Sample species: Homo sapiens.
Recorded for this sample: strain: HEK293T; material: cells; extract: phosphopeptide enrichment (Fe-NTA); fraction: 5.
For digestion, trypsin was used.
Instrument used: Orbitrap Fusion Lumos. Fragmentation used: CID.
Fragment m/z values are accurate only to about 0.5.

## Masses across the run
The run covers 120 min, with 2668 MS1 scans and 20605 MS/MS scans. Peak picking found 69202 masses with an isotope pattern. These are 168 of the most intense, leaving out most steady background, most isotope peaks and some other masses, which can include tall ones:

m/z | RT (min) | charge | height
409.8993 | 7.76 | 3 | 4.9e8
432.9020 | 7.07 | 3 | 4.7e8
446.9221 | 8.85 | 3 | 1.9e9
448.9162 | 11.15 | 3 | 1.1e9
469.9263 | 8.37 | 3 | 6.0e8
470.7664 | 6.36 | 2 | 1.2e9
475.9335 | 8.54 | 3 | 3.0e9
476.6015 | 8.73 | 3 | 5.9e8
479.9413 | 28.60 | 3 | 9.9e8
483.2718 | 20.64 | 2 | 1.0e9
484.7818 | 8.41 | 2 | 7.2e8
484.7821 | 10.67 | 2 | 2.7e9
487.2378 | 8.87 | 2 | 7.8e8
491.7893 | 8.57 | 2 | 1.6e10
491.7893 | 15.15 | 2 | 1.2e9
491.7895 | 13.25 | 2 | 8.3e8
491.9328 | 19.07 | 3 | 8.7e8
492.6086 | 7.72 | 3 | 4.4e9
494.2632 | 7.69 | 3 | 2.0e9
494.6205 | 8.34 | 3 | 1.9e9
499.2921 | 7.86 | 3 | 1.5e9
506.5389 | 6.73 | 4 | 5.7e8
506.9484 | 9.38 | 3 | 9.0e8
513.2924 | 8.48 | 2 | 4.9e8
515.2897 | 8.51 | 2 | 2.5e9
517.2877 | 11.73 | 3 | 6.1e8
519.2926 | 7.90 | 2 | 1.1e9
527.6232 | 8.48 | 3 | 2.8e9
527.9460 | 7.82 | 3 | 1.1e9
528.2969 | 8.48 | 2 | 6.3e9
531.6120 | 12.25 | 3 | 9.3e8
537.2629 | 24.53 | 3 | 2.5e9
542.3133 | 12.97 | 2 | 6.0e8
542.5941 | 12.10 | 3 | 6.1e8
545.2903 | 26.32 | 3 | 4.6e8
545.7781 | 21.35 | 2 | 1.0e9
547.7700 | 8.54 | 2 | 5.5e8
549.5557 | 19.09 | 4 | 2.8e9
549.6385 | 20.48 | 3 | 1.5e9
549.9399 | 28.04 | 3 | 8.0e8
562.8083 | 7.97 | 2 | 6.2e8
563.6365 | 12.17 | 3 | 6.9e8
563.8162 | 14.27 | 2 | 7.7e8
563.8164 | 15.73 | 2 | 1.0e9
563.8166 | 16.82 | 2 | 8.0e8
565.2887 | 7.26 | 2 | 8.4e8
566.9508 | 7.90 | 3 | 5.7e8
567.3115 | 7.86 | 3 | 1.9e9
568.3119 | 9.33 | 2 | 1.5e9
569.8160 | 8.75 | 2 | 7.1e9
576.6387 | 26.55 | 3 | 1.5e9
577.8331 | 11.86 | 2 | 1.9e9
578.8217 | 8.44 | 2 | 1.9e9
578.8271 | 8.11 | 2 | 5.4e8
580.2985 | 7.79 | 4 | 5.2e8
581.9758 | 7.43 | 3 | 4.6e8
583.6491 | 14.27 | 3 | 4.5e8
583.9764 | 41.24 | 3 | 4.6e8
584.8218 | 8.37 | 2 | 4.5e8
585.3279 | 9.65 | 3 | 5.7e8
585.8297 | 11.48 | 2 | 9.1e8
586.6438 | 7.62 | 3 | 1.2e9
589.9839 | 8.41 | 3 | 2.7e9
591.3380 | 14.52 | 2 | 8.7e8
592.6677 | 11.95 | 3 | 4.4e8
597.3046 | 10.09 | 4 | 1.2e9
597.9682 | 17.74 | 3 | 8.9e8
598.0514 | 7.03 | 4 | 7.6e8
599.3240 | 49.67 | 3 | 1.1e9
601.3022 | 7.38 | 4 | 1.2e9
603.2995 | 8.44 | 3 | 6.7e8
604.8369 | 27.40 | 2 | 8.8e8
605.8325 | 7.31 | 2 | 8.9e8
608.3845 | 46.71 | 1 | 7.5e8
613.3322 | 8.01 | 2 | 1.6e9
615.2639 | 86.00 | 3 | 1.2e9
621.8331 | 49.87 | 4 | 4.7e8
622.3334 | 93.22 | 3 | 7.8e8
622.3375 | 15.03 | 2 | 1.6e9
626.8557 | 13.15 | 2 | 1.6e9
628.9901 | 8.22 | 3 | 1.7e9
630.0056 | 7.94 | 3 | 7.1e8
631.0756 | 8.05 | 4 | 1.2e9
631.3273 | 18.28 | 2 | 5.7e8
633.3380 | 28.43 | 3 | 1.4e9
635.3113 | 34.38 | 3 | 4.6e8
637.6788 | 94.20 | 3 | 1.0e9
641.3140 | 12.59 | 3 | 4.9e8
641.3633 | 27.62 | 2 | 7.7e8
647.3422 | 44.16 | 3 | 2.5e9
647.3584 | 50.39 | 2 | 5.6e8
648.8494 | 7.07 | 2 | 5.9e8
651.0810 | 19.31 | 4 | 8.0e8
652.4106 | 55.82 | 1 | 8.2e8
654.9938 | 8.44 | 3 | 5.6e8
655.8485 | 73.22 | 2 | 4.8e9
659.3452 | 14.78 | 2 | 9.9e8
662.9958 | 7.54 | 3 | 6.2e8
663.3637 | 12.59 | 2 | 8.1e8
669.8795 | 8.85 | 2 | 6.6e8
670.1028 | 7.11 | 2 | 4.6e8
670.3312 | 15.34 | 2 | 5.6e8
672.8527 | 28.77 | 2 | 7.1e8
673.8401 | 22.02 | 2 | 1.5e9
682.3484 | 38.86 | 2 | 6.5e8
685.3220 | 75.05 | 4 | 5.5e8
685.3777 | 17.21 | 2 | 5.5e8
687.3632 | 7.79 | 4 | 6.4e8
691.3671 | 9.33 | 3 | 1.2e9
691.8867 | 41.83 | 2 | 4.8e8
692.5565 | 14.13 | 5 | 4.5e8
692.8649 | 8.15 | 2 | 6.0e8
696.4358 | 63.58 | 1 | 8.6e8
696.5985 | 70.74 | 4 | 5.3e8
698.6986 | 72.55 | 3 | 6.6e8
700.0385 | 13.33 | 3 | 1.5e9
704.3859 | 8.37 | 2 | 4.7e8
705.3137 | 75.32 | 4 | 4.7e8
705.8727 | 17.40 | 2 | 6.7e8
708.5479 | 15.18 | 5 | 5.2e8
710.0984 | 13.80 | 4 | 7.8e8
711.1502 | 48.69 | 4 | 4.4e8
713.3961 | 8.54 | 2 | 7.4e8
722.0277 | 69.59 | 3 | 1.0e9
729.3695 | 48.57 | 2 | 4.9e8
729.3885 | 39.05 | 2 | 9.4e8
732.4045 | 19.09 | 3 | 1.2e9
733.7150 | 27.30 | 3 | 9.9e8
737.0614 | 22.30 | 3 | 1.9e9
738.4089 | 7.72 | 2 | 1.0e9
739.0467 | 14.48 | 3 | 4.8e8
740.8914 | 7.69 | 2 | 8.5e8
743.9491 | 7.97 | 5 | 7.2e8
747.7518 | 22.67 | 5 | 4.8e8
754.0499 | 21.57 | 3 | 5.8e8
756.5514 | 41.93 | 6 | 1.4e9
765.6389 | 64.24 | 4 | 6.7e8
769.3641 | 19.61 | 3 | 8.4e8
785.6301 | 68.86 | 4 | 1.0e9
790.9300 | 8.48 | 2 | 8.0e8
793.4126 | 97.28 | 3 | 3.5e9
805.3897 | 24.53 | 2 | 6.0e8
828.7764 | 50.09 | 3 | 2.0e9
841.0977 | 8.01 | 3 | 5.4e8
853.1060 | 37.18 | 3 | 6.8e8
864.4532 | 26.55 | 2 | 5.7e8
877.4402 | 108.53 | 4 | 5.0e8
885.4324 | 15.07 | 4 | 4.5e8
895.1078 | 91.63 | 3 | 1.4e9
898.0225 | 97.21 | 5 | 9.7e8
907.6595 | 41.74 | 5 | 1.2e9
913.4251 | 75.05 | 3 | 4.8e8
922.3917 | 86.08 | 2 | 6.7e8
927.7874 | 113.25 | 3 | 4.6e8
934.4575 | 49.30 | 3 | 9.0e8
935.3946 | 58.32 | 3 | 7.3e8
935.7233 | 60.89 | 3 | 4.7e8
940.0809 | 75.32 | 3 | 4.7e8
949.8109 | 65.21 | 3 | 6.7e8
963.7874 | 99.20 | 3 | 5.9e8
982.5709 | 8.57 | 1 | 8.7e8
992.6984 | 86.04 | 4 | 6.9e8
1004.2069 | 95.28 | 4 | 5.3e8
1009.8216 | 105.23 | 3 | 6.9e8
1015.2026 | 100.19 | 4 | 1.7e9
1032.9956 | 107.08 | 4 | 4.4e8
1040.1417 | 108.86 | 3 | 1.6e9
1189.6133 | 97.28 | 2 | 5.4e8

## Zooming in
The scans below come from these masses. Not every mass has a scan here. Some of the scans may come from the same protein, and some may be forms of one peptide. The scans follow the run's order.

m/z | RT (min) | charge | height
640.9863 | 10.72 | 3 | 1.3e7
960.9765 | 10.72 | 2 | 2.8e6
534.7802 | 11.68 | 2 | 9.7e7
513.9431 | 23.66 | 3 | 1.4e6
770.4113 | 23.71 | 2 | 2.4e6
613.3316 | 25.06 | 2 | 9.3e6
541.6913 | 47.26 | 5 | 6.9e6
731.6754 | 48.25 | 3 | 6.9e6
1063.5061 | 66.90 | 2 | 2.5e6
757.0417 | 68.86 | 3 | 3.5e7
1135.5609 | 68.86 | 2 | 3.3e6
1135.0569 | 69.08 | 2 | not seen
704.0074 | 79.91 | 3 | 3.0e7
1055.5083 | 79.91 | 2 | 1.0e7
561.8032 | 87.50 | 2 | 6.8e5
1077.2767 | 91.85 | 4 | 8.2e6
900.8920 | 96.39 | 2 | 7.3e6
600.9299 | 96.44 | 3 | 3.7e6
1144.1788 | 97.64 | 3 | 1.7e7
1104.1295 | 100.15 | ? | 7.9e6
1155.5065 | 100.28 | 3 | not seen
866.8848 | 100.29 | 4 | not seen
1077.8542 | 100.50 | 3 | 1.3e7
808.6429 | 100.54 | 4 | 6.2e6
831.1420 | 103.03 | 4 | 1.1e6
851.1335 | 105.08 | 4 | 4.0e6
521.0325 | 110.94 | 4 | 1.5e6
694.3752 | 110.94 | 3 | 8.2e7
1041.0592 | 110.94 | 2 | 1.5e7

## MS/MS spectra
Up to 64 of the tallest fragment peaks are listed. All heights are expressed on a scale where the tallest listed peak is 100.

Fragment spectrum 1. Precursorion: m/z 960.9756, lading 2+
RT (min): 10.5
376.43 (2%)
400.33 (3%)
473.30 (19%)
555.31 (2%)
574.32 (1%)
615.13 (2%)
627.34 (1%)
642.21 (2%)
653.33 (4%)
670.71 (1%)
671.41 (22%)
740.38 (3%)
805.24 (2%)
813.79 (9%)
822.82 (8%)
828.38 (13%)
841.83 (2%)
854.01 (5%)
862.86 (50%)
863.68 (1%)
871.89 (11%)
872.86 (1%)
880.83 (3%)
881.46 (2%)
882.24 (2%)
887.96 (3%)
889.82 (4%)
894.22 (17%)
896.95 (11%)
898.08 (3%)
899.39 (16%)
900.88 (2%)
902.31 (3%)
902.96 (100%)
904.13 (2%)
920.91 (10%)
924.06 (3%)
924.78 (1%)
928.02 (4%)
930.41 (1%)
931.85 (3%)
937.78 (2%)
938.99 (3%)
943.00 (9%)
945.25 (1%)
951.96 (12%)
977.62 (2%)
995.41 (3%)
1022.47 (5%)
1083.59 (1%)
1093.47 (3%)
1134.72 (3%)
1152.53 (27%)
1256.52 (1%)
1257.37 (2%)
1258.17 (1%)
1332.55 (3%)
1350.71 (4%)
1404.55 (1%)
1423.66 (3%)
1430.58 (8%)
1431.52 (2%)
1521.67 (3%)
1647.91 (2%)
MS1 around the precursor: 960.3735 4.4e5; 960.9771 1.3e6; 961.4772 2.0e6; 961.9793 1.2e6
Proposed peptides:
1. [TMT6plex]-PNNSGEAPSS[Phospho]PTPK[TMT6plex], probable, 95%
Source protein: DNA ligase 3 (LIG3, P49916)
Labelled peaks: y2 at 473.30, b3 at 555.31, y3 at 574.32, b4 at 642.21, y4-H2O at 653.33, y4 at 671.41, y5-H3PO4 at 740.38, b6 at 828.38, b7-H2O at 881.46, b7-NH3 at 882.24, b7 at 899.39, prec-H2O^2 at 951.96, y8-H3PO4 at 995.41, y7 at 1022.47, b9 at 1083.59, y8 at 1093.47, b10-H3PO4 at 1152.53, b12-H3PO4 at 1350.71, b12-H2O at 1430.58

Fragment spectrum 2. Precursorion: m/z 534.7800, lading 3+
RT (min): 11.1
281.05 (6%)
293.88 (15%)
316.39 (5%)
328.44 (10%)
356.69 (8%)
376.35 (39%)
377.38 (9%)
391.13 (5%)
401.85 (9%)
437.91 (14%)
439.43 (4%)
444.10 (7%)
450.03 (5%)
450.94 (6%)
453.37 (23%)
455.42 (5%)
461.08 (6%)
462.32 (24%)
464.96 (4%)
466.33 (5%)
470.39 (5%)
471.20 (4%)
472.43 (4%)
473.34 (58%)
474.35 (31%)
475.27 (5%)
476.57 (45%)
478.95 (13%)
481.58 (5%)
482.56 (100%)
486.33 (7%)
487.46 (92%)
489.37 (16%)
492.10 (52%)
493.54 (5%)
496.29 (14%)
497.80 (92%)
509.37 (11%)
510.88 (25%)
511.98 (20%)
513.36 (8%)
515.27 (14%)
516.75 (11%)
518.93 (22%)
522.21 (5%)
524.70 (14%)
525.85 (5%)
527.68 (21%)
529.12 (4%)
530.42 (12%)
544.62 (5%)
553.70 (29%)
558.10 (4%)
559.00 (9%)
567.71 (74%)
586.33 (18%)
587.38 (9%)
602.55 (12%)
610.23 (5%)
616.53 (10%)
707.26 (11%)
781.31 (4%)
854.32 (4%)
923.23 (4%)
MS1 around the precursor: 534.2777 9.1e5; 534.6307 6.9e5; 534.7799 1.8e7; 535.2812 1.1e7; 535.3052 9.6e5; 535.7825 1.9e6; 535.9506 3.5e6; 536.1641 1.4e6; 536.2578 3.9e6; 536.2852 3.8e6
Proposed peptides: no reliable match

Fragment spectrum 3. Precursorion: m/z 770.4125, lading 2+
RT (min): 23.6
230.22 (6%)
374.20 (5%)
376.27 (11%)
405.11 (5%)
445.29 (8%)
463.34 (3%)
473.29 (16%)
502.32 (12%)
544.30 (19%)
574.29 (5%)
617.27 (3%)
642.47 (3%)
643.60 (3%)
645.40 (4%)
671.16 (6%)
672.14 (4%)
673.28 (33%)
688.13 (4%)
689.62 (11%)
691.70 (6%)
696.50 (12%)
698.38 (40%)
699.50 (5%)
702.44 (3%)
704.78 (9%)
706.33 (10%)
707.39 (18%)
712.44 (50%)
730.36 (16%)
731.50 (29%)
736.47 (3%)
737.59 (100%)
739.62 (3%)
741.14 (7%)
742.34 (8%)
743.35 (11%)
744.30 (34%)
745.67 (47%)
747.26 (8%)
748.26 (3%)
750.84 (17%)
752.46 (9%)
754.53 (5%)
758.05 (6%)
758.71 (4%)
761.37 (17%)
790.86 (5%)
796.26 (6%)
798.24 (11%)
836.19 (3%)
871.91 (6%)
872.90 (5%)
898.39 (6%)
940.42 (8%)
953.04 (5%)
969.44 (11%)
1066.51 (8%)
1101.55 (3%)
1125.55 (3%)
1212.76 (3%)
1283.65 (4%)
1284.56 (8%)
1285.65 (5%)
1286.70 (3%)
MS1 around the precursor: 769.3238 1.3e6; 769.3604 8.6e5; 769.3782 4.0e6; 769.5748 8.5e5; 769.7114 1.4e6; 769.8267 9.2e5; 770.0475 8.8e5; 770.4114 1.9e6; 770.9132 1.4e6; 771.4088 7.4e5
Proposed peptides:
1. [TMT6plex]-SGVAEAPVGS[Phospho]K[TMT6plex], secure, 99%
Source protein: Isoform 2 of Bromodomain-containing protein 8 (BRD8, Q9H0E9-2) (or a close relative)
Labelled peaks: b2 at 374.20, y1 at 376.27, a3 or y2-H3PO4 at 445.29, b3 at 473.29, y3-H3PO4 at 502.32, b4 at 544.30, a5 at 645.40, b5 at 673.28, y5-H3PO4 at 698.38, y5-H3PO4 13C at 699.50, b6 at 744.30, prec-H2O^2 at 761.37, y7-H3PO4 at 898.39, b8 at 940.42, y8-H3PO4 at 969.44, b10-H3PO4 at 1066.51, y10-H3PO4 at 1125.55

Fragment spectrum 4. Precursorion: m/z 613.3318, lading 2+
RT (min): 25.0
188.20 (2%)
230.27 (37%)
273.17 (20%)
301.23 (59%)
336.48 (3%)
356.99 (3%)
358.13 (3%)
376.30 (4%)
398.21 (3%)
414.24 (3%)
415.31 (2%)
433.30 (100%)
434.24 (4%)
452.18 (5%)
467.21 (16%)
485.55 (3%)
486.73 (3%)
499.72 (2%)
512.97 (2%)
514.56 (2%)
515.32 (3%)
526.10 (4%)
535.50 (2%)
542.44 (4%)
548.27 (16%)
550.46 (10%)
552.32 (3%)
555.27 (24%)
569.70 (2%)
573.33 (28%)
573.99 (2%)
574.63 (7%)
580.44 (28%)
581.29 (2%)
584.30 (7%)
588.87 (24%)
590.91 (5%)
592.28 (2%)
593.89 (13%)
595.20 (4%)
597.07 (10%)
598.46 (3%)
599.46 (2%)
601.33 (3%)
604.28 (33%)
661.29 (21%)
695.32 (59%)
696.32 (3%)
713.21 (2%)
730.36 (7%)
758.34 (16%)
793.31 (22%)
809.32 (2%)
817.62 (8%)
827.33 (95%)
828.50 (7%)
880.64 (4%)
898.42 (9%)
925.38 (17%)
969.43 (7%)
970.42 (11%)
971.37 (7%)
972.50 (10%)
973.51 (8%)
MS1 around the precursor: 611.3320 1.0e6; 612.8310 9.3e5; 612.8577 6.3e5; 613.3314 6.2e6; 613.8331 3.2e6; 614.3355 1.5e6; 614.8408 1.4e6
Proposed peptides:
1. [TMT6plex]-APS[Phospho]IDGK[TMT6plex], secure, 99%
Source protein: Isoform 2 of Bromodomain-containing protein 8 (BRD8, Q9H0E9-2) (or a close relative)
Labelled peaks: a1 at 273.17, b1 at 301.23, y1-H2O at 358.13, y1 at 376.30, b2 at 398.21, y6-H3PO4^2 at 414.24, y2 at 433.30, y2 13C at 434.24, b3-H3PO4 at 467.21, y3 at 548.27, b4-H3PO4 at 580.44, b4-H3PO4 13C at 581.29, prec-H2O^2 at 604.28, y4 at 661.29, b5-H3PO4 at 695.32, b5-H3PO4 13C at 696.32, y5-H3PO4 at 730.36, b5 at 793.31, y6-H3PO4 at 827.33, y6 at 925.38

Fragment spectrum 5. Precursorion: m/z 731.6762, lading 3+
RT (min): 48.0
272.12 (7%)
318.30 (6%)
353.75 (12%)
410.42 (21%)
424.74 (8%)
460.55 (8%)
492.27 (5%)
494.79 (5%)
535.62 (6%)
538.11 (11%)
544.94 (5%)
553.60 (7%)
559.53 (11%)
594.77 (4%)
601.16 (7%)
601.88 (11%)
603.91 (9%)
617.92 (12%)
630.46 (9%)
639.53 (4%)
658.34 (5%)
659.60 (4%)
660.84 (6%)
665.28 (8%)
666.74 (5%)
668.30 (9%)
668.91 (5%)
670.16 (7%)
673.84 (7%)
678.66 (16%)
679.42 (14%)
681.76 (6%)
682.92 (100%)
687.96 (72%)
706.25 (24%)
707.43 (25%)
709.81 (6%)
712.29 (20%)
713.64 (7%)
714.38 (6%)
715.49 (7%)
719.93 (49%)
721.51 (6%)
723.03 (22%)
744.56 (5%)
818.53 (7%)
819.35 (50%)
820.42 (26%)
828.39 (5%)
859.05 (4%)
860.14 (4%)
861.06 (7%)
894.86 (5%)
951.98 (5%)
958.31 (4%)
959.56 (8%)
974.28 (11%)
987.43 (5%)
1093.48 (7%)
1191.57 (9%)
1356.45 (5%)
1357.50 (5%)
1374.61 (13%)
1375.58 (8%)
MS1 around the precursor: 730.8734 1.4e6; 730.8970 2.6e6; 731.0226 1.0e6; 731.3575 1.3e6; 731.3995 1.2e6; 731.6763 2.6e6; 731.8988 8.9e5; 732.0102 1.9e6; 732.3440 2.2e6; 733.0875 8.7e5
Proposed peptides:
1. [TMT6plex]-GPPGPALPATMNNSS[Phospho]SETR, outside chance, 35%
2. [TMT6plex]-GPPGPALPAT[Phospho]MNNSSSETR, outside chance, 30%
3. [TMT6plex]-GPPGPALPATMNNS[Phospho]SSETR, outside chance, 20%
4. [TMT6plex]-GPPGPALPATMNNSSS[Phospho]ETR, outside chance, 5%
The fragments leave the site open.
Source protein: Condensin complex subunit 2 (NCAPH, Q15003)
Labelled peaks (first sequence): b6^2 at 353.75, b7^2 at 410.42, b4 at 538.11, y10^2 at 603.91, b12-H2O^2 at 658.34, y12-H2O^2 at 678.66, y12^2 at 687.96, b6 at 706.25, b7 at 819.35, b7 13C at 820.42, y15^2 at 828.39, y7 at 860.14, b16^2 at 894.86, y8 at 974.28, b9 at 987.43, a11 at 1191.57, y12-H2O at 1356.45, y12 at 1374.61, y12 13C at 1375.58

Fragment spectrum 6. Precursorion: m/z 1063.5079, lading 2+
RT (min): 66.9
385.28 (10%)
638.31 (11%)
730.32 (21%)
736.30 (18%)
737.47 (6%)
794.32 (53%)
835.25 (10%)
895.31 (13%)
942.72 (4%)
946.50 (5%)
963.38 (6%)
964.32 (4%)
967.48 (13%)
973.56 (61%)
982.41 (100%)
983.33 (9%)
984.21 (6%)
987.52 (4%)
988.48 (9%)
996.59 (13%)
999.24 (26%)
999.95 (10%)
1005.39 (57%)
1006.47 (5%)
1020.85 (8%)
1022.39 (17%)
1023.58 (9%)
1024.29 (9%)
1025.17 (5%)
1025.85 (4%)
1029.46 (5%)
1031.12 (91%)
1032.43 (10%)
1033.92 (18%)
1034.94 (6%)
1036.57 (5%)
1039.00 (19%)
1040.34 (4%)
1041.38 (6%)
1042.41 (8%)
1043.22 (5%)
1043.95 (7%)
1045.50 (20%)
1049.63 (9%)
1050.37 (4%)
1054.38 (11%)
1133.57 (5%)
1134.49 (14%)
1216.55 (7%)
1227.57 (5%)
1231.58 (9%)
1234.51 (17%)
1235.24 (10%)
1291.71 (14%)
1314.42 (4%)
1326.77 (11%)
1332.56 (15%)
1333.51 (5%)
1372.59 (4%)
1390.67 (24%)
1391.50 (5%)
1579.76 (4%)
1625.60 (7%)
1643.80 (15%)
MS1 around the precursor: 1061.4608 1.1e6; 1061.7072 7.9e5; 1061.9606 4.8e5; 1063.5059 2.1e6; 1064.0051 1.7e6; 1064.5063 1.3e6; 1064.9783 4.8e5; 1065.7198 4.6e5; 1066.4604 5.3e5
Proposed peptides:
1. [TMT6plex]-SM[Oxidation]GTGDTPGLEVPSS[Phospho]PLR, favoured, 75%
2. [TMT6plex]-SM[Oxidation]GTGDTPGLEVPS[Phospho]SPLR, outside chance, 15%
The fragments leave the site open.
Source protein: Zinc finger C3HC-type protein 1 (ZC3HC1, Q86WB0)
Labelled peaks (first sequence): y3 at 385.28, y6-H3PO4 at 638.31, y6 at 736.30, b6 at 794.32, y7 at 835.25, b7 at 895.31, y8-H2O at 946.50, y10-H3PO4 at 1036.57, prec-H2O^2 at 1054.38, y11-H3PO4 at 1133.57, y10 at 1134.49, y11 at 1231.58, y12-H3PO4 at 1234.51, b11 at 1291.71, y12 at 1332.56, y12 13C at 1333.51, b12-H2O at 1372.59, b12 at 1390.67, b12 13C at 1391.50, b15-H3PO4 at 1643.80

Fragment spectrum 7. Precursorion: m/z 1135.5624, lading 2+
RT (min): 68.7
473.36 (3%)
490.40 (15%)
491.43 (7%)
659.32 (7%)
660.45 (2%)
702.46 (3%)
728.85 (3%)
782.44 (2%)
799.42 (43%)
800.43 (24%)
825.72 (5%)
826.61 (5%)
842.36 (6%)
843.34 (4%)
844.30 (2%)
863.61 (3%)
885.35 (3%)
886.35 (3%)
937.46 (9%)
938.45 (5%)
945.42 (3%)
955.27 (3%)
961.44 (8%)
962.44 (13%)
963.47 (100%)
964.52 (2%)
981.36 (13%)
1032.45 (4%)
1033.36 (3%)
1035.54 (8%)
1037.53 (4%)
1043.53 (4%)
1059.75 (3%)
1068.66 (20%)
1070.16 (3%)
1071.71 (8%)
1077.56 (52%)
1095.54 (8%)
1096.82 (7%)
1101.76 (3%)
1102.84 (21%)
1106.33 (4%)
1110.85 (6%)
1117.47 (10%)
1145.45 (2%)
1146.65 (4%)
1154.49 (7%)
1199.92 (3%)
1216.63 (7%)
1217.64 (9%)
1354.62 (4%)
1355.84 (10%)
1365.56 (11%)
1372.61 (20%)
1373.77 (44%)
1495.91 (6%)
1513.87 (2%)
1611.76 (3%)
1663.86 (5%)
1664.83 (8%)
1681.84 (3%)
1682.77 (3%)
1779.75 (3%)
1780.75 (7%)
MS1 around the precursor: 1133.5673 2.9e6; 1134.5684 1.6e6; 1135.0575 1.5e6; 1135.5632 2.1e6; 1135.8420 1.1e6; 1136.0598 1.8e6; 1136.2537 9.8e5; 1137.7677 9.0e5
Proposed peptides:
1. [TMT6plex]-SSSPAPEFLAS[Phospho]SPPDNK[TMT6plex] with an M+1 precursor, uncertain, 60%
2. [TMT6plex]-SSSPAPEFLASS[Phospho]PPDNK[TMT6plex] with an M+1 precursor, outside chance, 35%
The fragments leave the site open.
Source protein: FERM, ARHGEF and pleckstrin domain-containing protein 1 (FARP1, Q9Y4F1)
Labelled peaks (first sequence): y2 at 490.40, b5 at 659.32, b5 13C at 660.45, y4 at 702.46, y5-NH3 at 782.44, y5 at 799.42, y5 13C at 800.43, b7 at 885.35, b8 at 1032.45, y7-H2O at 1035.54, b9 at 1145.45, b10 at 1216.63, b11-H2O at 1365.56, b12-H3PO4 at 1372.61, y11 at 1513.87, y13-H2O at 1663.86, b14 at 1664.83, b15 at 1779.75

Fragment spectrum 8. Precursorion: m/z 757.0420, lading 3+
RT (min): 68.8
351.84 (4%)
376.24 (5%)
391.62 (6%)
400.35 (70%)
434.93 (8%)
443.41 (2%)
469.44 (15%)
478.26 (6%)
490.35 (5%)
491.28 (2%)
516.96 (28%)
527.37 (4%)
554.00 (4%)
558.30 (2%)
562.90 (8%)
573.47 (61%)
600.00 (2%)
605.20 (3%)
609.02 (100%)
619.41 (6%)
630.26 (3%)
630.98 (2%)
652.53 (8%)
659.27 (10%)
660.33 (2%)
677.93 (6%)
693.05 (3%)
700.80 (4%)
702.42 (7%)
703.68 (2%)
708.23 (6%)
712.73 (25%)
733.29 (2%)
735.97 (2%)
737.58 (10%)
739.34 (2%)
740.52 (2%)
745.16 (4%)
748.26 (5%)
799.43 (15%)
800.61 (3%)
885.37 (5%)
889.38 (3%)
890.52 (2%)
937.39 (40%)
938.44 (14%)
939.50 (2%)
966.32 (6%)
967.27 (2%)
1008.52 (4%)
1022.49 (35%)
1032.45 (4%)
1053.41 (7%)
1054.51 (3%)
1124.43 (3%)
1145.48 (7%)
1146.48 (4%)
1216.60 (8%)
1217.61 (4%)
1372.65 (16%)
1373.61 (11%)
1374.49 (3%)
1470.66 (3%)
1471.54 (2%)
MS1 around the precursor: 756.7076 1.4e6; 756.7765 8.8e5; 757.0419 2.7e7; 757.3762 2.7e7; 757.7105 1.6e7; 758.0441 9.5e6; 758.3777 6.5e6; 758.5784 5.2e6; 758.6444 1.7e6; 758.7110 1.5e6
Proposed peptides:
1. [TMT6plex]-SSSPAPEFLASS[Phospho]PPDNK[TMT6plex], secure, 98%
Source protein: FERM, ARHGEF and pleckstrin domain-containing protein 1 (FARP1, Q9Y4F1)
Labelled peaks: y4^2 at 351.84, y5^2 at 400.35, y6-H3PO4^2 at 434.93, y7-H3PO4^2 at 478.26, y2 at 490.35, b8^2 at 516.96, y7^2 at 527.37, y8^2 at 562.90, b9^2 at 573.47, y3 at 605.20, b10^2 at 609.02, y9^2 at 619.41, b11^2 at 652.53, b5 at 659.27, b5 13C at 660.33, y4 at 702.42, y11-H3PO4^2 at 708.23, y11-H2O^2 at 748.26, y5 at 799.43, y5 13C at 800.61, b7 at 885.37, y6 at 966.32, y6 13C at 967.27, b8 at 1032.45, y7 at 1053.41, y7 13C at 1054.51, y8 at 1124.43, b9 at 1145.48, b9 13C at 1146.48, b10 at 1216.60, b10 13C at 1217.61, b12-H3PO4 at 1372.65, b12-H3PO4 13C at 1373.61, b12 at 1470.66, b12 13C at 1471.54

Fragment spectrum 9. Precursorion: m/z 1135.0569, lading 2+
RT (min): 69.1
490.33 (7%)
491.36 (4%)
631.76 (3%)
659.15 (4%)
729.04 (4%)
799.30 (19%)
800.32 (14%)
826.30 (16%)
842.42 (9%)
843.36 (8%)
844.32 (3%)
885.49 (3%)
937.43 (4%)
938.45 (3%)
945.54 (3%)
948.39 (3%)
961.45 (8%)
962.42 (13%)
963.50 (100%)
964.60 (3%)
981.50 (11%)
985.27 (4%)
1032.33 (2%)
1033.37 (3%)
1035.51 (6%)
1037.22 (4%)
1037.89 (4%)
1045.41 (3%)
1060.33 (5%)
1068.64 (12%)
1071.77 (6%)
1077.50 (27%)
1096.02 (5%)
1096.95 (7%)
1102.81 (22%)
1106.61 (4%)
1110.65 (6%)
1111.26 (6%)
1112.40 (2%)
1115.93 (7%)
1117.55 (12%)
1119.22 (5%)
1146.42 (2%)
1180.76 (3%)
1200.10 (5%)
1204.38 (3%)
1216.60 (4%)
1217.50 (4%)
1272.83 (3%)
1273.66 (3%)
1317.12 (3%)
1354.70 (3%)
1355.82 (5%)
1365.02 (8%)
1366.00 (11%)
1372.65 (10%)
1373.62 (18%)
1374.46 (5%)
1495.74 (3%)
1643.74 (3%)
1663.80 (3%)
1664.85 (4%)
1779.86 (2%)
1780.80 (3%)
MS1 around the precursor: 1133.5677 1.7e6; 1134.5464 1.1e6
The same neutral mass as scan 8, at another charge and at about the same time. The peaks in common include scan 8's b7, b8, b10, y2 and y5.
Proposed peptides:
1. [TMT6plex]-SSSPAPEFLASS[Phospho]PPDNK[TMT6plex], probable, 85%
Source protein: FERM, ARHGEF and pleckstrin domain-containing protein 1 (FARP1, Q9Y4F1)
Labelled peaks: y2 at 490.33, y5 at 799.30, b7 at 885.49, y6-H2O at 948.39, b8 at 1032.33, y7-H2O at 1035.51, y8-H2O at 1106.61, a9 at 1117.55, b10 at 1216.60, b12-H3PO4 at 1372.65, y11-H2O at 1495.74, y13-H2O at 1663.80, b15 at 1779.86, b15 13C at 1780.80

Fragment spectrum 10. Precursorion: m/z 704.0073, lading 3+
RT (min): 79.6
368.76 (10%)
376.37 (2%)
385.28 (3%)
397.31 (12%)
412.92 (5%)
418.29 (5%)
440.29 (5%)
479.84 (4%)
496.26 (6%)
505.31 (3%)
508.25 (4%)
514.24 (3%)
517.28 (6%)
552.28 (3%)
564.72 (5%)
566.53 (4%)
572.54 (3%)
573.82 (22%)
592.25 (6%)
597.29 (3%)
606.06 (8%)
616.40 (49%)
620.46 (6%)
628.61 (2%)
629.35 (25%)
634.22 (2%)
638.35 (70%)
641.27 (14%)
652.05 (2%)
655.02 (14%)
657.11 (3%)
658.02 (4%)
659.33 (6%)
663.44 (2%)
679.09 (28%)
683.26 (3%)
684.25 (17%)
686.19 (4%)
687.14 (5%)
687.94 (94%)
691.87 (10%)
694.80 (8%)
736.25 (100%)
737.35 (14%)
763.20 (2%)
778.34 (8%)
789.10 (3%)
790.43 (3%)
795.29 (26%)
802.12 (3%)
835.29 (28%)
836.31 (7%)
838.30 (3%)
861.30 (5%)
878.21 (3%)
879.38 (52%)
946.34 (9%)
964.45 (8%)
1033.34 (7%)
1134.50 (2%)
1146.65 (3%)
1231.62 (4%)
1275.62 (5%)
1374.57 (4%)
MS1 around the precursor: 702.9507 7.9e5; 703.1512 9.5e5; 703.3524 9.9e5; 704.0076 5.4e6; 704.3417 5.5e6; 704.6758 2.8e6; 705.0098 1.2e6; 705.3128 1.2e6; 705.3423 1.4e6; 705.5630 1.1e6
Proposed peptides:
1. [TMT6plex]-SMGTGDTPGLEVPSS[Phospho]PLR, probable, 95%
2. [TMT6plex]-SMGTGDTPGLEVPS[Phospho]SPLR, outside chance, 5%
The fragments leave the site open.
Source protein: Zinc finger C3HC-type protein 1 (ZC3HC1, Q86WB0)
Labelled peaks (first sequence): y6^2 at 368.76, y3 at 385.28, b3 at 505.31, b9^2 at 517.28, y4 at 552.28, b10^2 at 573.82, y11^2 at 616.40, b11-H2O^2 at 629.35, b11^2 or y6-H3PO4 at 638.35, b5 at 663.44, b12-H2O^2 at 679.09, b12^2 at 687.94, y6 at 736.25, b6 at 778.34, y7 at 835.29, y7 13C at 836.31, b7-H2O at 861.30, b7 at 879.38, y8-H2O at 946.34, y8 at 964.45, b9 at 1033.34, y10 at 1134.50, b10 at 1146.65, y11 at 1231.62, b11 at 1275.62, b12 at 1374.57

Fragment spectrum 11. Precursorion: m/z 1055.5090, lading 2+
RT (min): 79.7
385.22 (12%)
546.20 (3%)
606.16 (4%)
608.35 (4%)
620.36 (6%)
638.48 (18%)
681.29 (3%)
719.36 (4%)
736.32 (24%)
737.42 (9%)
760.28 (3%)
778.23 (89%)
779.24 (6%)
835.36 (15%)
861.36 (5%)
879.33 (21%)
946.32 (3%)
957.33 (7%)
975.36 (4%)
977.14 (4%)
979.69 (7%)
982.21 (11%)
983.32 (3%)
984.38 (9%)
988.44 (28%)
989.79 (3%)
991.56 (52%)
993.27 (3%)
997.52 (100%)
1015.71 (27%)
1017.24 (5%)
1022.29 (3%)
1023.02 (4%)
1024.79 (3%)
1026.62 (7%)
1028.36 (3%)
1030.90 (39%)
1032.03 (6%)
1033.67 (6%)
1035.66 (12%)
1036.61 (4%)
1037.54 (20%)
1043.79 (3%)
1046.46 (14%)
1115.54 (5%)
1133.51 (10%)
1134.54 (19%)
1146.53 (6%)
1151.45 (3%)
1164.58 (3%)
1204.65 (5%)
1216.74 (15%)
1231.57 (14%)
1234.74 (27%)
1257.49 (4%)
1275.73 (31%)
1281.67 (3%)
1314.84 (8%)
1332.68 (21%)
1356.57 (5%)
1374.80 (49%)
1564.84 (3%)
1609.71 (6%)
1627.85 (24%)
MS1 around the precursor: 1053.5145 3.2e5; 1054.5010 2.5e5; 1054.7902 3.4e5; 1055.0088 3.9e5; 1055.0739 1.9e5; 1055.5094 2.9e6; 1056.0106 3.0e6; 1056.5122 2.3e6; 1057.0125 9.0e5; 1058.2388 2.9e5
Same neutral mass as scan 10, in a different charge state and at about the same time. The peaks in common include scan 10's b10, b11, b12, y3, y6, y7, y10 and y11.
Proposed peptides:
1. [TMT6plex]-SMGTGDTPGLEVPSS[Phospho]PLR, probable, 85%
2. [TMT6plex]-SMGTGDTPGLEVPS[Phospho]SPLR, outside chance, 15%
The fragments leave the site open.
Source protein: Zinc finger C3HC-type protein 1 (ZC3HC1, Q86WB0)
Labelled peaks (first sequence): y3 at 385.22, b4 at 606.16, y6-H3PO4 at 638.48, y6-NH3 at 719.36, y6 at 736.32, b6-H2O at 760.28, b6 at 778.23, b6 13C at 779.24, y7 at 835.36, b7-H2O at 861.36, b7 at 879.33, y8-H2O at 946.32, prec-H2O^2 at 1046.46, y11-H3PO4 at 1133.51, y10 at 1134.54, b10 at 1146.53, y11 at 1231.57, y12-H3PO4 at 1234.74, b11-H2O at 1257.49, b11 at 1275.73, y12 at 1332.68, b12-H2O at 1356.57, b12 at 1374.80, y16-H3PO4 at 1564.84, b15-H3PO4 at 1627.85

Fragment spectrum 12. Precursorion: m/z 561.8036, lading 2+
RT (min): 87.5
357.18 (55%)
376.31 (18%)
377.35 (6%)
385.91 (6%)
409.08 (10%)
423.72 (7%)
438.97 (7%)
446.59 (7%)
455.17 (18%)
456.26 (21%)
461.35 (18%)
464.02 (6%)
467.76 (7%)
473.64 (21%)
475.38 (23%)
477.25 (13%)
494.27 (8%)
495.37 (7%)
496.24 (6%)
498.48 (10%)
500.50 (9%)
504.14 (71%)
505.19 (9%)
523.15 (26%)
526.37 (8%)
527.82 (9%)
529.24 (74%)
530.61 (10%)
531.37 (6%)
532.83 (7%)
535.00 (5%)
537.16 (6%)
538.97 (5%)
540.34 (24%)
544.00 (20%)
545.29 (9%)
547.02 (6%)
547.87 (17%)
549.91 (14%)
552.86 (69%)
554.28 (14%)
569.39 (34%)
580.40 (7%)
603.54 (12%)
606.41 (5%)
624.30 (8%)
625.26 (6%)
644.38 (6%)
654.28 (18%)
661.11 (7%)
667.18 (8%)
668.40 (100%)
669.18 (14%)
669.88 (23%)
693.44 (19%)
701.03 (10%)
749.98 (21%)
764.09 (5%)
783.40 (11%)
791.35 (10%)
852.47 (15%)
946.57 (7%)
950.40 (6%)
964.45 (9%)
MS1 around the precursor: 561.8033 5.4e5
Proposed peptides:
1. [TMT6plex]-ILLVDS[Phospho]PG, secure, 98%
Source protein: General transcription factor 3C polypeptide 4 (GTF3C4, Q9UKN8)
Labelled peaks: y4-H3PO4 at 357.18, y4 at 455.17, b2 or y5-H3PO4 at 456.26, prec-H2O^2 at 552.86, y5 at 554.28, b3 at 569.39, y6 at 667.18, b4 at 668.40, b5 at 783.40, b6-H3PO4 at 852.47, b6 at 950.40

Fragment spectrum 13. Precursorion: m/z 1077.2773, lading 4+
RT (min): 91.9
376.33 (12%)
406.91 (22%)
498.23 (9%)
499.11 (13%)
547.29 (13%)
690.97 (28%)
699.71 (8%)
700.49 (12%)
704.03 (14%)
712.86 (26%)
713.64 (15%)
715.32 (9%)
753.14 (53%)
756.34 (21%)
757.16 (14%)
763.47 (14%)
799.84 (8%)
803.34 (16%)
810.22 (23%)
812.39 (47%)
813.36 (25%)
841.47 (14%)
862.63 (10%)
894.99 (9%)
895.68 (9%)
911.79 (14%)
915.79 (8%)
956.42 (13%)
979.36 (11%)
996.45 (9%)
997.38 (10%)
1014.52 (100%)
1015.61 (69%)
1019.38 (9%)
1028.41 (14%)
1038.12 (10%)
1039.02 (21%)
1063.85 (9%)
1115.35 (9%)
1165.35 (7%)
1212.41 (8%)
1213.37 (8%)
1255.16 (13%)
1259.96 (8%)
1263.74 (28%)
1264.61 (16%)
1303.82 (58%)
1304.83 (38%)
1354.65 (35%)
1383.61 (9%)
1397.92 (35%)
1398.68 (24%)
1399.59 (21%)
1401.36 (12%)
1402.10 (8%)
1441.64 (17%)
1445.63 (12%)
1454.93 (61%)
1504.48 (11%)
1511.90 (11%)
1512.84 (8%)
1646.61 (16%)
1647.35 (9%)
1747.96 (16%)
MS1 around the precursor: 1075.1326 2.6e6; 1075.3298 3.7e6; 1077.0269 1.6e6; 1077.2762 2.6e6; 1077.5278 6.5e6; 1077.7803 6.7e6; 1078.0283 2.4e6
Proposed peptides: unidentified

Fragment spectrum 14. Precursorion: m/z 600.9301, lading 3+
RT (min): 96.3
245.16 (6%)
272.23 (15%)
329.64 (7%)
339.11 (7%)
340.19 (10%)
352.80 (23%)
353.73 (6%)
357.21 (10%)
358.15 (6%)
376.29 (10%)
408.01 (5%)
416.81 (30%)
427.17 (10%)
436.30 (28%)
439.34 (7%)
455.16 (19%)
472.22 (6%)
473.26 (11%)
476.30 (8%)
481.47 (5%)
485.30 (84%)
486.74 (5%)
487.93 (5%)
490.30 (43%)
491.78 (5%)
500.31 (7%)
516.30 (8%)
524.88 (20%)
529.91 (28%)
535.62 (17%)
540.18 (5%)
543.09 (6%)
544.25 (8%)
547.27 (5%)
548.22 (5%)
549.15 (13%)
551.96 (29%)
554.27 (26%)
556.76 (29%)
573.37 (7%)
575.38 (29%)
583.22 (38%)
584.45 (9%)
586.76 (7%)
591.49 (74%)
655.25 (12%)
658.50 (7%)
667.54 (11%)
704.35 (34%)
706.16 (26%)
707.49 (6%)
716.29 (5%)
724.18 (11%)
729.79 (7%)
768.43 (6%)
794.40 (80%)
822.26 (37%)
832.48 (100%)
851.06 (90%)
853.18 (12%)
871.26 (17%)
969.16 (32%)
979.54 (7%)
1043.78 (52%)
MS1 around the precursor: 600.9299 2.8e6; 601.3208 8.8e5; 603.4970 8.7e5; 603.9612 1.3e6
Proposed peptides:
1. [TMT6plex]-VFDLQFS[Phospho]TDS[Phospho]PR, probable, 90%
2. [TMT6plex]-VFDLQFST[Phospho]DS[Phospho]PR, outside chance, 5%
The fragments leave the site open.
Source protein: Condensin complex subunit 2 (NCAPH, Q15003)
Labelled peaks (first sequence): y2 at 272.23, y7-H3PO4^2 at 436.30, y3 at 439.34, b2 at 476.30, b6-H2O^2 at 481.47, y7^2 at 485.30, b6^2 at 490.30, y8-H3PO4^2 at 500.31, b7-H3PO4^2 at 524.88, y8^2 at 549.15, y4 at 554.27, y9-H3PO4^2 at 556.76, b3-H2O at 573.37, b8-H3PO4^2 at 575.38, b3 at 591.49, y5 at 655.25, b4 at 704.35, b10-H3PO4^2 at 716.29, y6 at 822.26, b5 at 832.48, y7-H3PO4 at 871.26, y7 at 969.16, b6 at 979.54

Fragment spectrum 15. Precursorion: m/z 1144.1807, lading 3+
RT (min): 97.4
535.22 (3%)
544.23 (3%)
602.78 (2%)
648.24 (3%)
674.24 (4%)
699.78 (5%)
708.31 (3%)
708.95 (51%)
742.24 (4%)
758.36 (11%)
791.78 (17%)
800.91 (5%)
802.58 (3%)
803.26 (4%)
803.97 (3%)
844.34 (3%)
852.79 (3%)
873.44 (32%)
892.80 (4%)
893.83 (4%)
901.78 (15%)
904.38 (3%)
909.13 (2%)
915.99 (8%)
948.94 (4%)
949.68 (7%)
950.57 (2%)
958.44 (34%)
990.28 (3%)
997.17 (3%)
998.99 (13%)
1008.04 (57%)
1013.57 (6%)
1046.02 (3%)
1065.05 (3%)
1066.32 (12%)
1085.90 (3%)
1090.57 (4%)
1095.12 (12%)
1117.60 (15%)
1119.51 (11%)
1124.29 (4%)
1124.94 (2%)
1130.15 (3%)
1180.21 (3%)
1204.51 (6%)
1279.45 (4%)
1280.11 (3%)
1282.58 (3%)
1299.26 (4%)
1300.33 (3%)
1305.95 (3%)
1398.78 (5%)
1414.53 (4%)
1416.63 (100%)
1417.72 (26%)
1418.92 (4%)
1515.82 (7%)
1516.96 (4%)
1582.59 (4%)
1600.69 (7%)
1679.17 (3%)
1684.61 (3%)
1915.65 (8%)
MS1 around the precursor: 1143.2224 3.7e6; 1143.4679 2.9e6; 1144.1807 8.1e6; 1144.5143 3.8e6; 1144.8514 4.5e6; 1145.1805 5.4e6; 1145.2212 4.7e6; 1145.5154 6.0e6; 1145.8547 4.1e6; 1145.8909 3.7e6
Proposed peptides:
1. [TMT6plex]-TC[Carbamidomethyl]NS[Phospho]PQNSTDSVSDIVPDSPFPGALGSDTR, favoured, 80%
2. [TMT6plex]-T[Phospho]C[Carbamidomethyl]NSPQNSTDSVSDIVPDSPFPGALGSDTR, outside chance, 10%
The fragments leave the site open.
Source protein: Ubiquitin carboxyl-terminal hydrolase 10 (USP10, Q14694)
Labelled peaks (first sequence): y5 at 535.22, y12^2 at 602.78, y6 at 648.24, b4-H3PO4 at 674.24, y14^2 at 708.95, y15^2 or y8-H2O at 758.36, b12-H2O^2 at 791.78, y9 at 873.44, b14^2 at 901.78, y18^2 at 915.99, b15^2 at 958.44, b16-H2O^2 at 998.99, b16^2 at 1008.04, b7-H3PO4 at 1013.57, b18-H3PO4^2 at 1065.05, y21^2 at 1066.32, y11 at 1117.60, y12 at 1204.51, b9-NH3 at 1282.58, b10 at 1414.53, y14 at 1416.63, y14 13C at 1417.72, y15 at 1515.82, y15 13C at 1516.96, b12-H2O at 1582.59, b12 at 1600.69, b15 at 1915.65

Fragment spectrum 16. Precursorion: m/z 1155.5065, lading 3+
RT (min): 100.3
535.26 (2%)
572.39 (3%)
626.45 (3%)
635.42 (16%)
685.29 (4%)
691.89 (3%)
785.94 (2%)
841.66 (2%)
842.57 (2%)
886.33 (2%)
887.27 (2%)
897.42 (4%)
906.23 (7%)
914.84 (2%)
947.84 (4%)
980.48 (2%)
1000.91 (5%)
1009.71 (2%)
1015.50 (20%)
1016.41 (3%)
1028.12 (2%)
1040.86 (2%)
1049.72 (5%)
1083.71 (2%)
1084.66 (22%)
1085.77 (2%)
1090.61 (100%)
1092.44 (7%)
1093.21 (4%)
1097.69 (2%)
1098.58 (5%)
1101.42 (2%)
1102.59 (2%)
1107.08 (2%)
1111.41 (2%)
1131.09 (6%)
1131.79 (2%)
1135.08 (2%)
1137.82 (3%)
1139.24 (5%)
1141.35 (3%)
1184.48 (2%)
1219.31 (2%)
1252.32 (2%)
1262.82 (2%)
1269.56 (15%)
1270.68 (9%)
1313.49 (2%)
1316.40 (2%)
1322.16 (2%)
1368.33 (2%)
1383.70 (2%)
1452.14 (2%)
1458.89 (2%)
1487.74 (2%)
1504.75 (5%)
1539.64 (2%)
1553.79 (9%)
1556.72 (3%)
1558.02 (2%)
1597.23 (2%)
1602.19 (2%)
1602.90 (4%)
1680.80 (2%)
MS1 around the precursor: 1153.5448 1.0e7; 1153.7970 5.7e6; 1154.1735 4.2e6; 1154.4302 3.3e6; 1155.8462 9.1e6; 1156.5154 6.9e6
Proposed peptides:
1. [TMT6plex]-ASALLFS[Phospho]S[Phospho]DEEDQWNIPASQTHLASDSR, probable, 95%
Source protein: WASH complex subunit 2A (WASHC2A, Q641Q2) (or a close relative)
Labelled peaks: b4 at 572.39, y12^2 at 635.42, b5 at 685.29, y13^2 at 691.89, y8 at 886.33, y16^2 at 906.23, y19^2 at 1092.44, y12 at 1269.56, y12 13C at 1270.68, b24-H3PO4^2 at 1452.14, b12-H3PO4 at 1556.72

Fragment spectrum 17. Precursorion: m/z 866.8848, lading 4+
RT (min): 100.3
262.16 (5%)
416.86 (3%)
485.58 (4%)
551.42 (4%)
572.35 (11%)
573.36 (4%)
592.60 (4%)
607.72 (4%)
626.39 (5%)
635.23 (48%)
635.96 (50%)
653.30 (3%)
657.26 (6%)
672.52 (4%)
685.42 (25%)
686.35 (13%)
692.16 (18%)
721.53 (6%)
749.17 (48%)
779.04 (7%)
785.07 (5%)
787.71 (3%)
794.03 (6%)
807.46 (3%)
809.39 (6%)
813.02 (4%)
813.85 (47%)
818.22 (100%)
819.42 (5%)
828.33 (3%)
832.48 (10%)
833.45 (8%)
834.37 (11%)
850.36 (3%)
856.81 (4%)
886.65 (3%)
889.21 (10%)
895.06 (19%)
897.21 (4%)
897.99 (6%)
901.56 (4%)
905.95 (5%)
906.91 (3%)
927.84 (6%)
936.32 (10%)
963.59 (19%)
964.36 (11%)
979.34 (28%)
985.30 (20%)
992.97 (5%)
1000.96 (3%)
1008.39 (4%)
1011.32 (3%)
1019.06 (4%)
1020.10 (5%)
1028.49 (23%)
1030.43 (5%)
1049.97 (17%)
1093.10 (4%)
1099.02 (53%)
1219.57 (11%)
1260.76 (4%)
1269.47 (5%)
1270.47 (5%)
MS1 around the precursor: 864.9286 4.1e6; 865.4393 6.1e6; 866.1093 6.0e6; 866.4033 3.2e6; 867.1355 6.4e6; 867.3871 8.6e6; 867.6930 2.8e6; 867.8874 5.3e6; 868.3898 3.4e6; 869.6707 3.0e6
The same neutral mass as scan 16, in a different charge state and at about the same time. Shared peaks include scan 16's b4, b5, y12, y12^2, y13^2 and y16^2.
Proposed peptides:
1. [TMT6plex]-ASALLFS[Phospho]S[Phospho]DEEDQWNIPASQTHLASDSR, probable, 90%
Source protein: WASH complex subunit 2A (WASHC2A, Q641Q2) (or a close relative)
Labelled peaks: y2 at 262.16, y10^2 at 551.42, b4 at 572.35, b4 13C at 573.36, y12^2 at 635.23, b5 at 685.42, b5 13C at 686.35, y13^2 at 692.16, y14^2 at 749.17, b6 at 832.48, b7-H3PO4 at 901.56, y16^2 at 905.95, b14-H3PO4^2 at 936.32, y17^2 at 963.59, b14^2 at 985.30, b15-H3PO4^2 at 992.97, b16-H3PO4^2 or y27-NH3^3 at 1049.97, y12 at 1269.47, y12 13C at 1270.47

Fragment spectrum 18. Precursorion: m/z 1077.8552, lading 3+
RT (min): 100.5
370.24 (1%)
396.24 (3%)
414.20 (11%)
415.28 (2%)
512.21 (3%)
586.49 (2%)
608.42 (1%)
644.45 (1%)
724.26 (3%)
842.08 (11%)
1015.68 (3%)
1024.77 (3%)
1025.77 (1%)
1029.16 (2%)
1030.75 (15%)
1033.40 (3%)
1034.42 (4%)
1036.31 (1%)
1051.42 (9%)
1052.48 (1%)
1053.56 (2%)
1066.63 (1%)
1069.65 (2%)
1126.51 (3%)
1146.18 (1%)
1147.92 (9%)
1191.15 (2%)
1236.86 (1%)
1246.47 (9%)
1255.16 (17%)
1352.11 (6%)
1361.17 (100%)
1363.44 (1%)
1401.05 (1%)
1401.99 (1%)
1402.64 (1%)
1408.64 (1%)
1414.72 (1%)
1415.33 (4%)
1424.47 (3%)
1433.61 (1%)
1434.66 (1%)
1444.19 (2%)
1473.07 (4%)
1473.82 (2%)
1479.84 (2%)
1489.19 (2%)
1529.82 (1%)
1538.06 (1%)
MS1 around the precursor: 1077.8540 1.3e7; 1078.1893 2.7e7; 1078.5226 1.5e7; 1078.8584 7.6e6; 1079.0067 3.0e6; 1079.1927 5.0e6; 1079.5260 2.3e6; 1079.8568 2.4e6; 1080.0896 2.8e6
Proposed peptides:
1. [TMT6plex]-TT[Phospho]PDQELAPASEPVWERPWSVEEIR, probable, 90%
2. [TMT6plex]-T[Phospho]TPDQELAPASEPVWERPWSVEEIR, outside chance, 5%
The fragments leave the site open.
Source protein: WASH complex subunit 2A (WASHC2A, Q641Q2)
Labelled peaks (first sequence): b2-H3PO4 at 414.20, b2-H3PO4 13C at 415.28, b2 at 512.21, b4 at 724.26, y13^2 at 842.08, y8 at 1015.68, b16^2 at 1030.75, y17^2 at 1034.42, y19^2 at 1126.51, y21-NH3^2 at 1246.47, b23^2 at 1473.07

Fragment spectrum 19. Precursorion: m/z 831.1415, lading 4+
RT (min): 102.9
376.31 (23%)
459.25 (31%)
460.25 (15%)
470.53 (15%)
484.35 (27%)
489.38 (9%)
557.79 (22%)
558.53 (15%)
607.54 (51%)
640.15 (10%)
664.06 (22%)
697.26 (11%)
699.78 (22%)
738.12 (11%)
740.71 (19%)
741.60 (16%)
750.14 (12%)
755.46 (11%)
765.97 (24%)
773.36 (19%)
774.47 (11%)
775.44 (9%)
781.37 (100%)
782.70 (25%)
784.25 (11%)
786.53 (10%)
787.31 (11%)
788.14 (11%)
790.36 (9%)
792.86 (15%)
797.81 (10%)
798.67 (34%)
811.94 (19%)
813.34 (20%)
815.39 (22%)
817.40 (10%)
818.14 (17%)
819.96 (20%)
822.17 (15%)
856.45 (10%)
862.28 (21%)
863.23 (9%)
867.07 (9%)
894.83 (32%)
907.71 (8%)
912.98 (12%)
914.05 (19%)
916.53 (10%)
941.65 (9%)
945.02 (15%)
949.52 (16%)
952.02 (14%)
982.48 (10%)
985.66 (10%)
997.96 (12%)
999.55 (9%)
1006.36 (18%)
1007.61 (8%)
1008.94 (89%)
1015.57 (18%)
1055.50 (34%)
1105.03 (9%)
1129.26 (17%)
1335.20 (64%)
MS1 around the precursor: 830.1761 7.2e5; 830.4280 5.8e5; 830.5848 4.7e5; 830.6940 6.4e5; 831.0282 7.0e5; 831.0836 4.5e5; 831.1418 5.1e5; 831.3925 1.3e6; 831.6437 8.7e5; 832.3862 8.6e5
Proposed peptides:
1. [TMT6plex]-DSLLDGHFVLATLSDTDSHSQDLGS[Phospho]PER, probable, 95%
Source protein: Cell cycle checkpoint control protein RAD9A (RAD9A, Q99638)
Labelled peaks: b7^2 at 484.35, b8^2 at 557.79, b9^2 at 607.54, b10^2 at 664.06, y6 at 738.12, b12^2 at 750.14, y7-H3PO4 or b5-H2O at 755.46, b5 at 773.36, b5 13C at 774.47, b20^3 at 781.37, b15^2 at 907.71, y17-H3PO4^2 at 914.05, b17^2 at 1015.57, y21-H3PO4^2 at 1129.26

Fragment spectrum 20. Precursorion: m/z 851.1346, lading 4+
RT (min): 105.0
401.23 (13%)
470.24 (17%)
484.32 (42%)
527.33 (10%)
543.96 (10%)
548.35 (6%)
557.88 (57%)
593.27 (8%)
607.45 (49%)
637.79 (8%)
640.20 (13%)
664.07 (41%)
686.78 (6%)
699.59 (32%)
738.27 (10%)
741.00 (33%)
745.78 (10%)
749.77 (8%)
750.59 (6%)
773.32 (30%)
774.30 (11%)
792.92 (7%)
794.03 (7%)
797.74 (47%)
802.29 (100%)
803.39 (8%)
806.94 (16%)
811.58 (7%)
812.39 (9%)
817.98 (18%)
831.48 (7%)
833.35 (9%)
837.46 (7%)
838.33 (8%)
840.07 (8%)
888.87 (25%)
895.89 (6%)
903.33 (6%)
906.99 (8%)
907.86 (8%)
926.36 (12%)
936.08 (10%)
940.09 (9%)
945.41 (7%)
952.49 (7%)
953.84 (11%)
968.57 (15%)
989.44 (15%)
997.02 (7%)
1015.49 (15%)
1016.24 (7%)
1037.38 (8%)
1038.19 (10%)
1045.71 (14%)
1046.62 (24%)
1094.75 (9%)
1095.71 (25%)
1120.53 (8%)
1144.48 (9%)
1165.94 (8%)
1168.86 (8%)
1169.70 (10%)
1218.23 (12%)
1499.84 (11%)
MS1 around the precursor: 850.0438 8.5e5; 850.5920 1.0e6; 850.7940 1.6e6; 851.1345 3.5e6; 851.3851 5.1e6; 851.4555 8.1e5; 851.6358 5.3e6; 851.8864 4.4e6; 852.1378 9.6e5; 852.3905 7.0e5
Compared with scan 19, this peptide measures about 79.97 Da heavier. Recurring here: that scan's b5, b7^2, b8^2, b9^2, b10^2, b15^2, b17^2 and y6.
Proposed peptides:
1. [TMT6plex]-DSLLDGHFVLATLSDTDSHS[Phospho]QDLGS[Phospho]PER, favoured, 65%
2. [TMT6plex]-DSLLDGHFVLATLSDTDS[Phospho]HSQDLGS[Phospho]PER, outside chance, 35%
The fragments leave the site open.
Source protein: Cell cycle checkpoint control protein RAD9A (RAD9A, Q99638)
Labelled peaks (first sequence): y3 at 401.23, y4-H3PO4 at 470.24, b7^2 at 484.32, y5-H3PO4 or b3-H2O at 527.33, b8^2 at 557.88, b9^2 at 607.45, y11-H3PO4^2 at 637.79, y6-H3PO4 or b4-H2O at 640.20, b10^2 at 664.07, b11^2 at 699.59, y6 at 738.27, y13-H3PO4^2 at 745.78, b5 at 773.32, b5 13C at 774.30, b6-H2O or y21^3 at 812.39, b21-H3PO4^3 at 817.98, b22^3 at 888.87, y15^2 at 895.89, y16-H3PO4^2 at 903.33, b15^2 at 907.86, y16^2 at 952.49, y18-H3PO4^2 at 989.44, b17^2 at 1015.49, y19^2 at 1094.75, y20^2 at 1144.48, y21^2 at 1218.23

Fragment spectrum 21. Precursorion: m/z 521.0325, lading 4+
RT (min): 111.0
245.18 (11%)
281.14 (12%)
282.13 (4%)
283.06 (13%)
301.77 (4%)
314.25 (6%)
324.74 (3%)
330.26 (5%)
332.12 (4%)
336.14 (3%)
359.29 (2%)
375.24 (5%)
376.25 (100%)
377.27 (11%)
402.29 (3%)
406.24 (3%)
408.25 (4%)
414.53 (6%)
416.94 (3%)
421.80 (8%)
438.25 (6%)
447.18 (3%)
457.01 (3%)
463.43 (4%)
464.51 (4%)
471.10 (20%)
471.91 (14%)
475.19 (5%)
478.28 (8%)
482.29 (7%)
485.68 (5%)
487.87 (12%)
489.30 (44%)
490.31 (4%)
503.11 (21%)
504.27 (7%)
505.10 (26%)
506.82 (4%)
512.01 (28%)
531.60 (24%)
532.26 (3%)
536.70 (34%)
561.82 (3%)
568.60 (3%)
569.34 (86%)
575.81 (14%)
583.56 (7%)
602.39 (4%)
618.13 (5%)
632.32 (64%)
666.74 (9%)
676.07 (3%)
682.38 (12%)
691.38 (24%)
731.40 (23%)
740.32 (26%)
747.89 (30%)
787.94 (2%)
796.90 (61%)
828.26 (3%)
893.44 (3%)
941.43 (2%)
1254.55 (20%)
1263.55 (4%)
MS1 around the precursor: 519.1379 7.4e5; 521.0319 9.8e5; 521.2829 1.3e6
Proposed peptides:
1. [TMT6plex]-AT[Phospho]PPPS[Phospho]PLLSELLK[TMT6plex], secure, 99%
Source protein: Isoform 2 of Bromodomain-containing protein 8 (BRD8, Q9H0E9-2) (or a close relative)
Labelled peaks: y2^2 at 245.18, y3^2 at 301.77, y1-NH3 at 359.29, y1 at 376.25, y1 13C at 377.27, b6-H3PO4^2 at 421.80, b2 at 482.29, y2 at 489.30, y2 13C at 490.31, b8^2 at 575.81, b9-H3PO4^2 at 583.56, y3 at 602.39, b9^2 at 632.32, b10-H2O^2 at 666.74, b11-H3PO4^2 at 691.38, y4 at 731.40, b11^2 at 740.32, b12-H3PO4^2 at 747.89, b12-H2O^2 at 787.94, b12^2 at 796.90, b9 at 1263.55

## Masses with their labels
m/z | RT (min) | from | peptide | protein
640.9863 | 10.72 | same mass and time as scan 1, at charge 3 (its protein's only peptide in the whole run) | [TMT6plex]-PNNSGEAPSS[Phospho]PTPK[TMT6plex] | LIG3 (rests on one peptide)
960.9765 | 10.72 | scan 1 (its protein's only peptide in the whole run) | [TMT6plex]-PNNSGEAPSS[Phospho]PTPK[TMT6plex] | LIG3 (rests on one peptide)
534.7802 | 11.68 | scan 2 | no label | -
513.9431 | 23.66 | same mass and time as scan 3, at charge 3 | [TMT6plex]-SGVAEAPVGS[Phospho]K[TMT6plex] | BRD8 (or a close relative)
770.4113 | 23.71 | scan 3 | [TMT6plex]-SGVAEAPVGS[Phospho]K[TMT6plex] | BRD8 (or a close relative)
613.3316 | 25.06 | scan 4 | [TMT6plex]-APS[Phospho]IDGK[TMT6plex] | BRD8 (or a close relative)
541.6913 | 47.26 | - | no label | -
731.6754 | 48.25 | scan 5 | [TMT6plex]-GPPGPALPATMNNSS[Phospho]SETR (site uncertain) | NCAPH
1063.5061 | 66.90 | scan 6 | [TMT6plex]-SM[Oxidation]GTGDTPGLEVPSS[Phospho]PLR (site uncertain) | ZC3HC1
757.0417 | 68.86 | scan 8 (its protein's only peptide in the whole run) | [TMT6plex]-SSSPAPEFLASS[Phospho]PPDNK[TMT6plex] | FARP1 (rests on one peptide)
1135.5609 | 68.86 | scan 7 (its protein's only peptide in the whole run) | [TMT6plex]-SSSPAPEFLAS[Phospho]SPPDNK[TMT6plex] with an M+1 precursor (site uncertain) | FARP1 (rests on one peptide)
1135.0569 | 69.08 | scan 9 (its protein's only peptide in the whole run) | [TMT6plex]-SSSPAPEFLASS[Phospho]PPDNK[TMT6plex] | FARP1 (rests on one peptide)
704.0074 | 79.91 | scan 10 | [TMT6plex]-SMGTGDTPGLEVPSS[Phospho]PLR (site uncertain) | ZC3HC1
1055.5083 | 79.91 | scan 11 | [TMT6plex]-SMGTGDTPGLEVPSS[Phospho]PLR (site uncertain) | ZC3HC1
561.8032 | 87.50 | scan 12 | [TMT6plex]-ILLVDS[Phospho]PG | GTF3C4
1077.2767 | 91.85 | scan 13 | no label | -
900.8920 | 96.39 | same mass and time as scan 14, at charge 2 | [TMT6plex]-VFDLQFS[Phospho]TDS[Phospho]PR (site uncertain) | NCAPH
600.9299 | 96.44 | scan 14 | [TMT6plex]-VFDLQFS[Phospho]TDS[Phospho]PR (site uncertain) | NCAPH
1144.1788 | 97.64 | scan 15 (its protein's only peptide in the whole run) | [TMT6plex]-TC[Carbamidomethyl]NS[Phospho]PQNSTDSVSDIVPDSPFPGALGSDTR (site uncertain) | USP10 (rests on one peptide)
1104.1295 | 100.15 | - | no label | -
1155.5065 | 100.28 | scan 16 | [TMT6plex]-ASALLFS[Phospho]S[Phospho]DEEDQWNIPASQTHLASDSR | WASHC2A (or a close relative)
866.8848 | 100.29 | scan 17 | [TMT6plex]-ASALLFS[Phospho]S[Phospho]DEEDQWNIPASQTHLASDSR | WASHC2A (or a close relative)
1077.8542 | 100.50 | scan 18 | [TMT6plex]-TT[Phospho]PDQELAPASEPVWERPWSVEEIR (site uncertain) | WASHC2A
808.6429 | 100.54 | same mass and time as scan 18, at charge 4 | [TMT6plex]-TT[Phospho]PDQELAPASEPVWERPWSVEEIR (site uncertain) | WASHC2A
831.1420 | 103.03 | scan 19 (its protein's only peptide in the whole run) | [TMT6plex]-DSLLDGHFVLATLSDTDSHSQDLGS[Phospho]PER | RAD9A (rests on one peptide)
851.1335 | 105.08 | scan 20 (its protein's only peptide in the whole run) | [TMT6plex]-DSLLDGHFVLATLSDTDSHS[Phospho]QDLGS[Phospho]PER (site uncertain) | RAD9A (rests on one peptide)
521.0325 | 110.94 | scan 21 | [TMT6plex]-AT[Phospho]PPPS[Phospho]PLLSELLK[TMT6plex] | BRD8 (or a close relative)
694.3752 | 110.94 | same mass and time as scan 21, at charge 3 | [TMT6plex]-AT[Phospho]PPPS[Phospho]PLLSELLK[TMT6plex] | BRD8 (or a close relative)
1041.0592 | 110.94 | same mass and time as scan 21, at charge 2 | [TMT6plex]-AT[Phospho]PPPS[Phospho]PLLSELLK[TMT6plex] | BRD8 (or a close relative)

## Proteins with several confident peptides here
- Scans 3, 4 and 21: 3 peptides of Isoform 2 of Bromodomain-containing protein 8 (BRD8, Q9H0E9-2). These scans cover residues 263-276 and 447-464 of its 951 residues. Each could also come from a close relative.
- Scans 5 and 14: 2 peptides of Condensin complex subunit 2 (NCAPH, Q15003). These scans cover residues 2-20 and 72-83 of its 741 residues.
- Scans 16, 17 and 18: 2 peptides of WASH complex subunit 2A (WASHC2A, Q641Q2). These scans cover residues 5-29 and 613-640 of its 1341 residues. 1 of the peptides could also come from a close relative.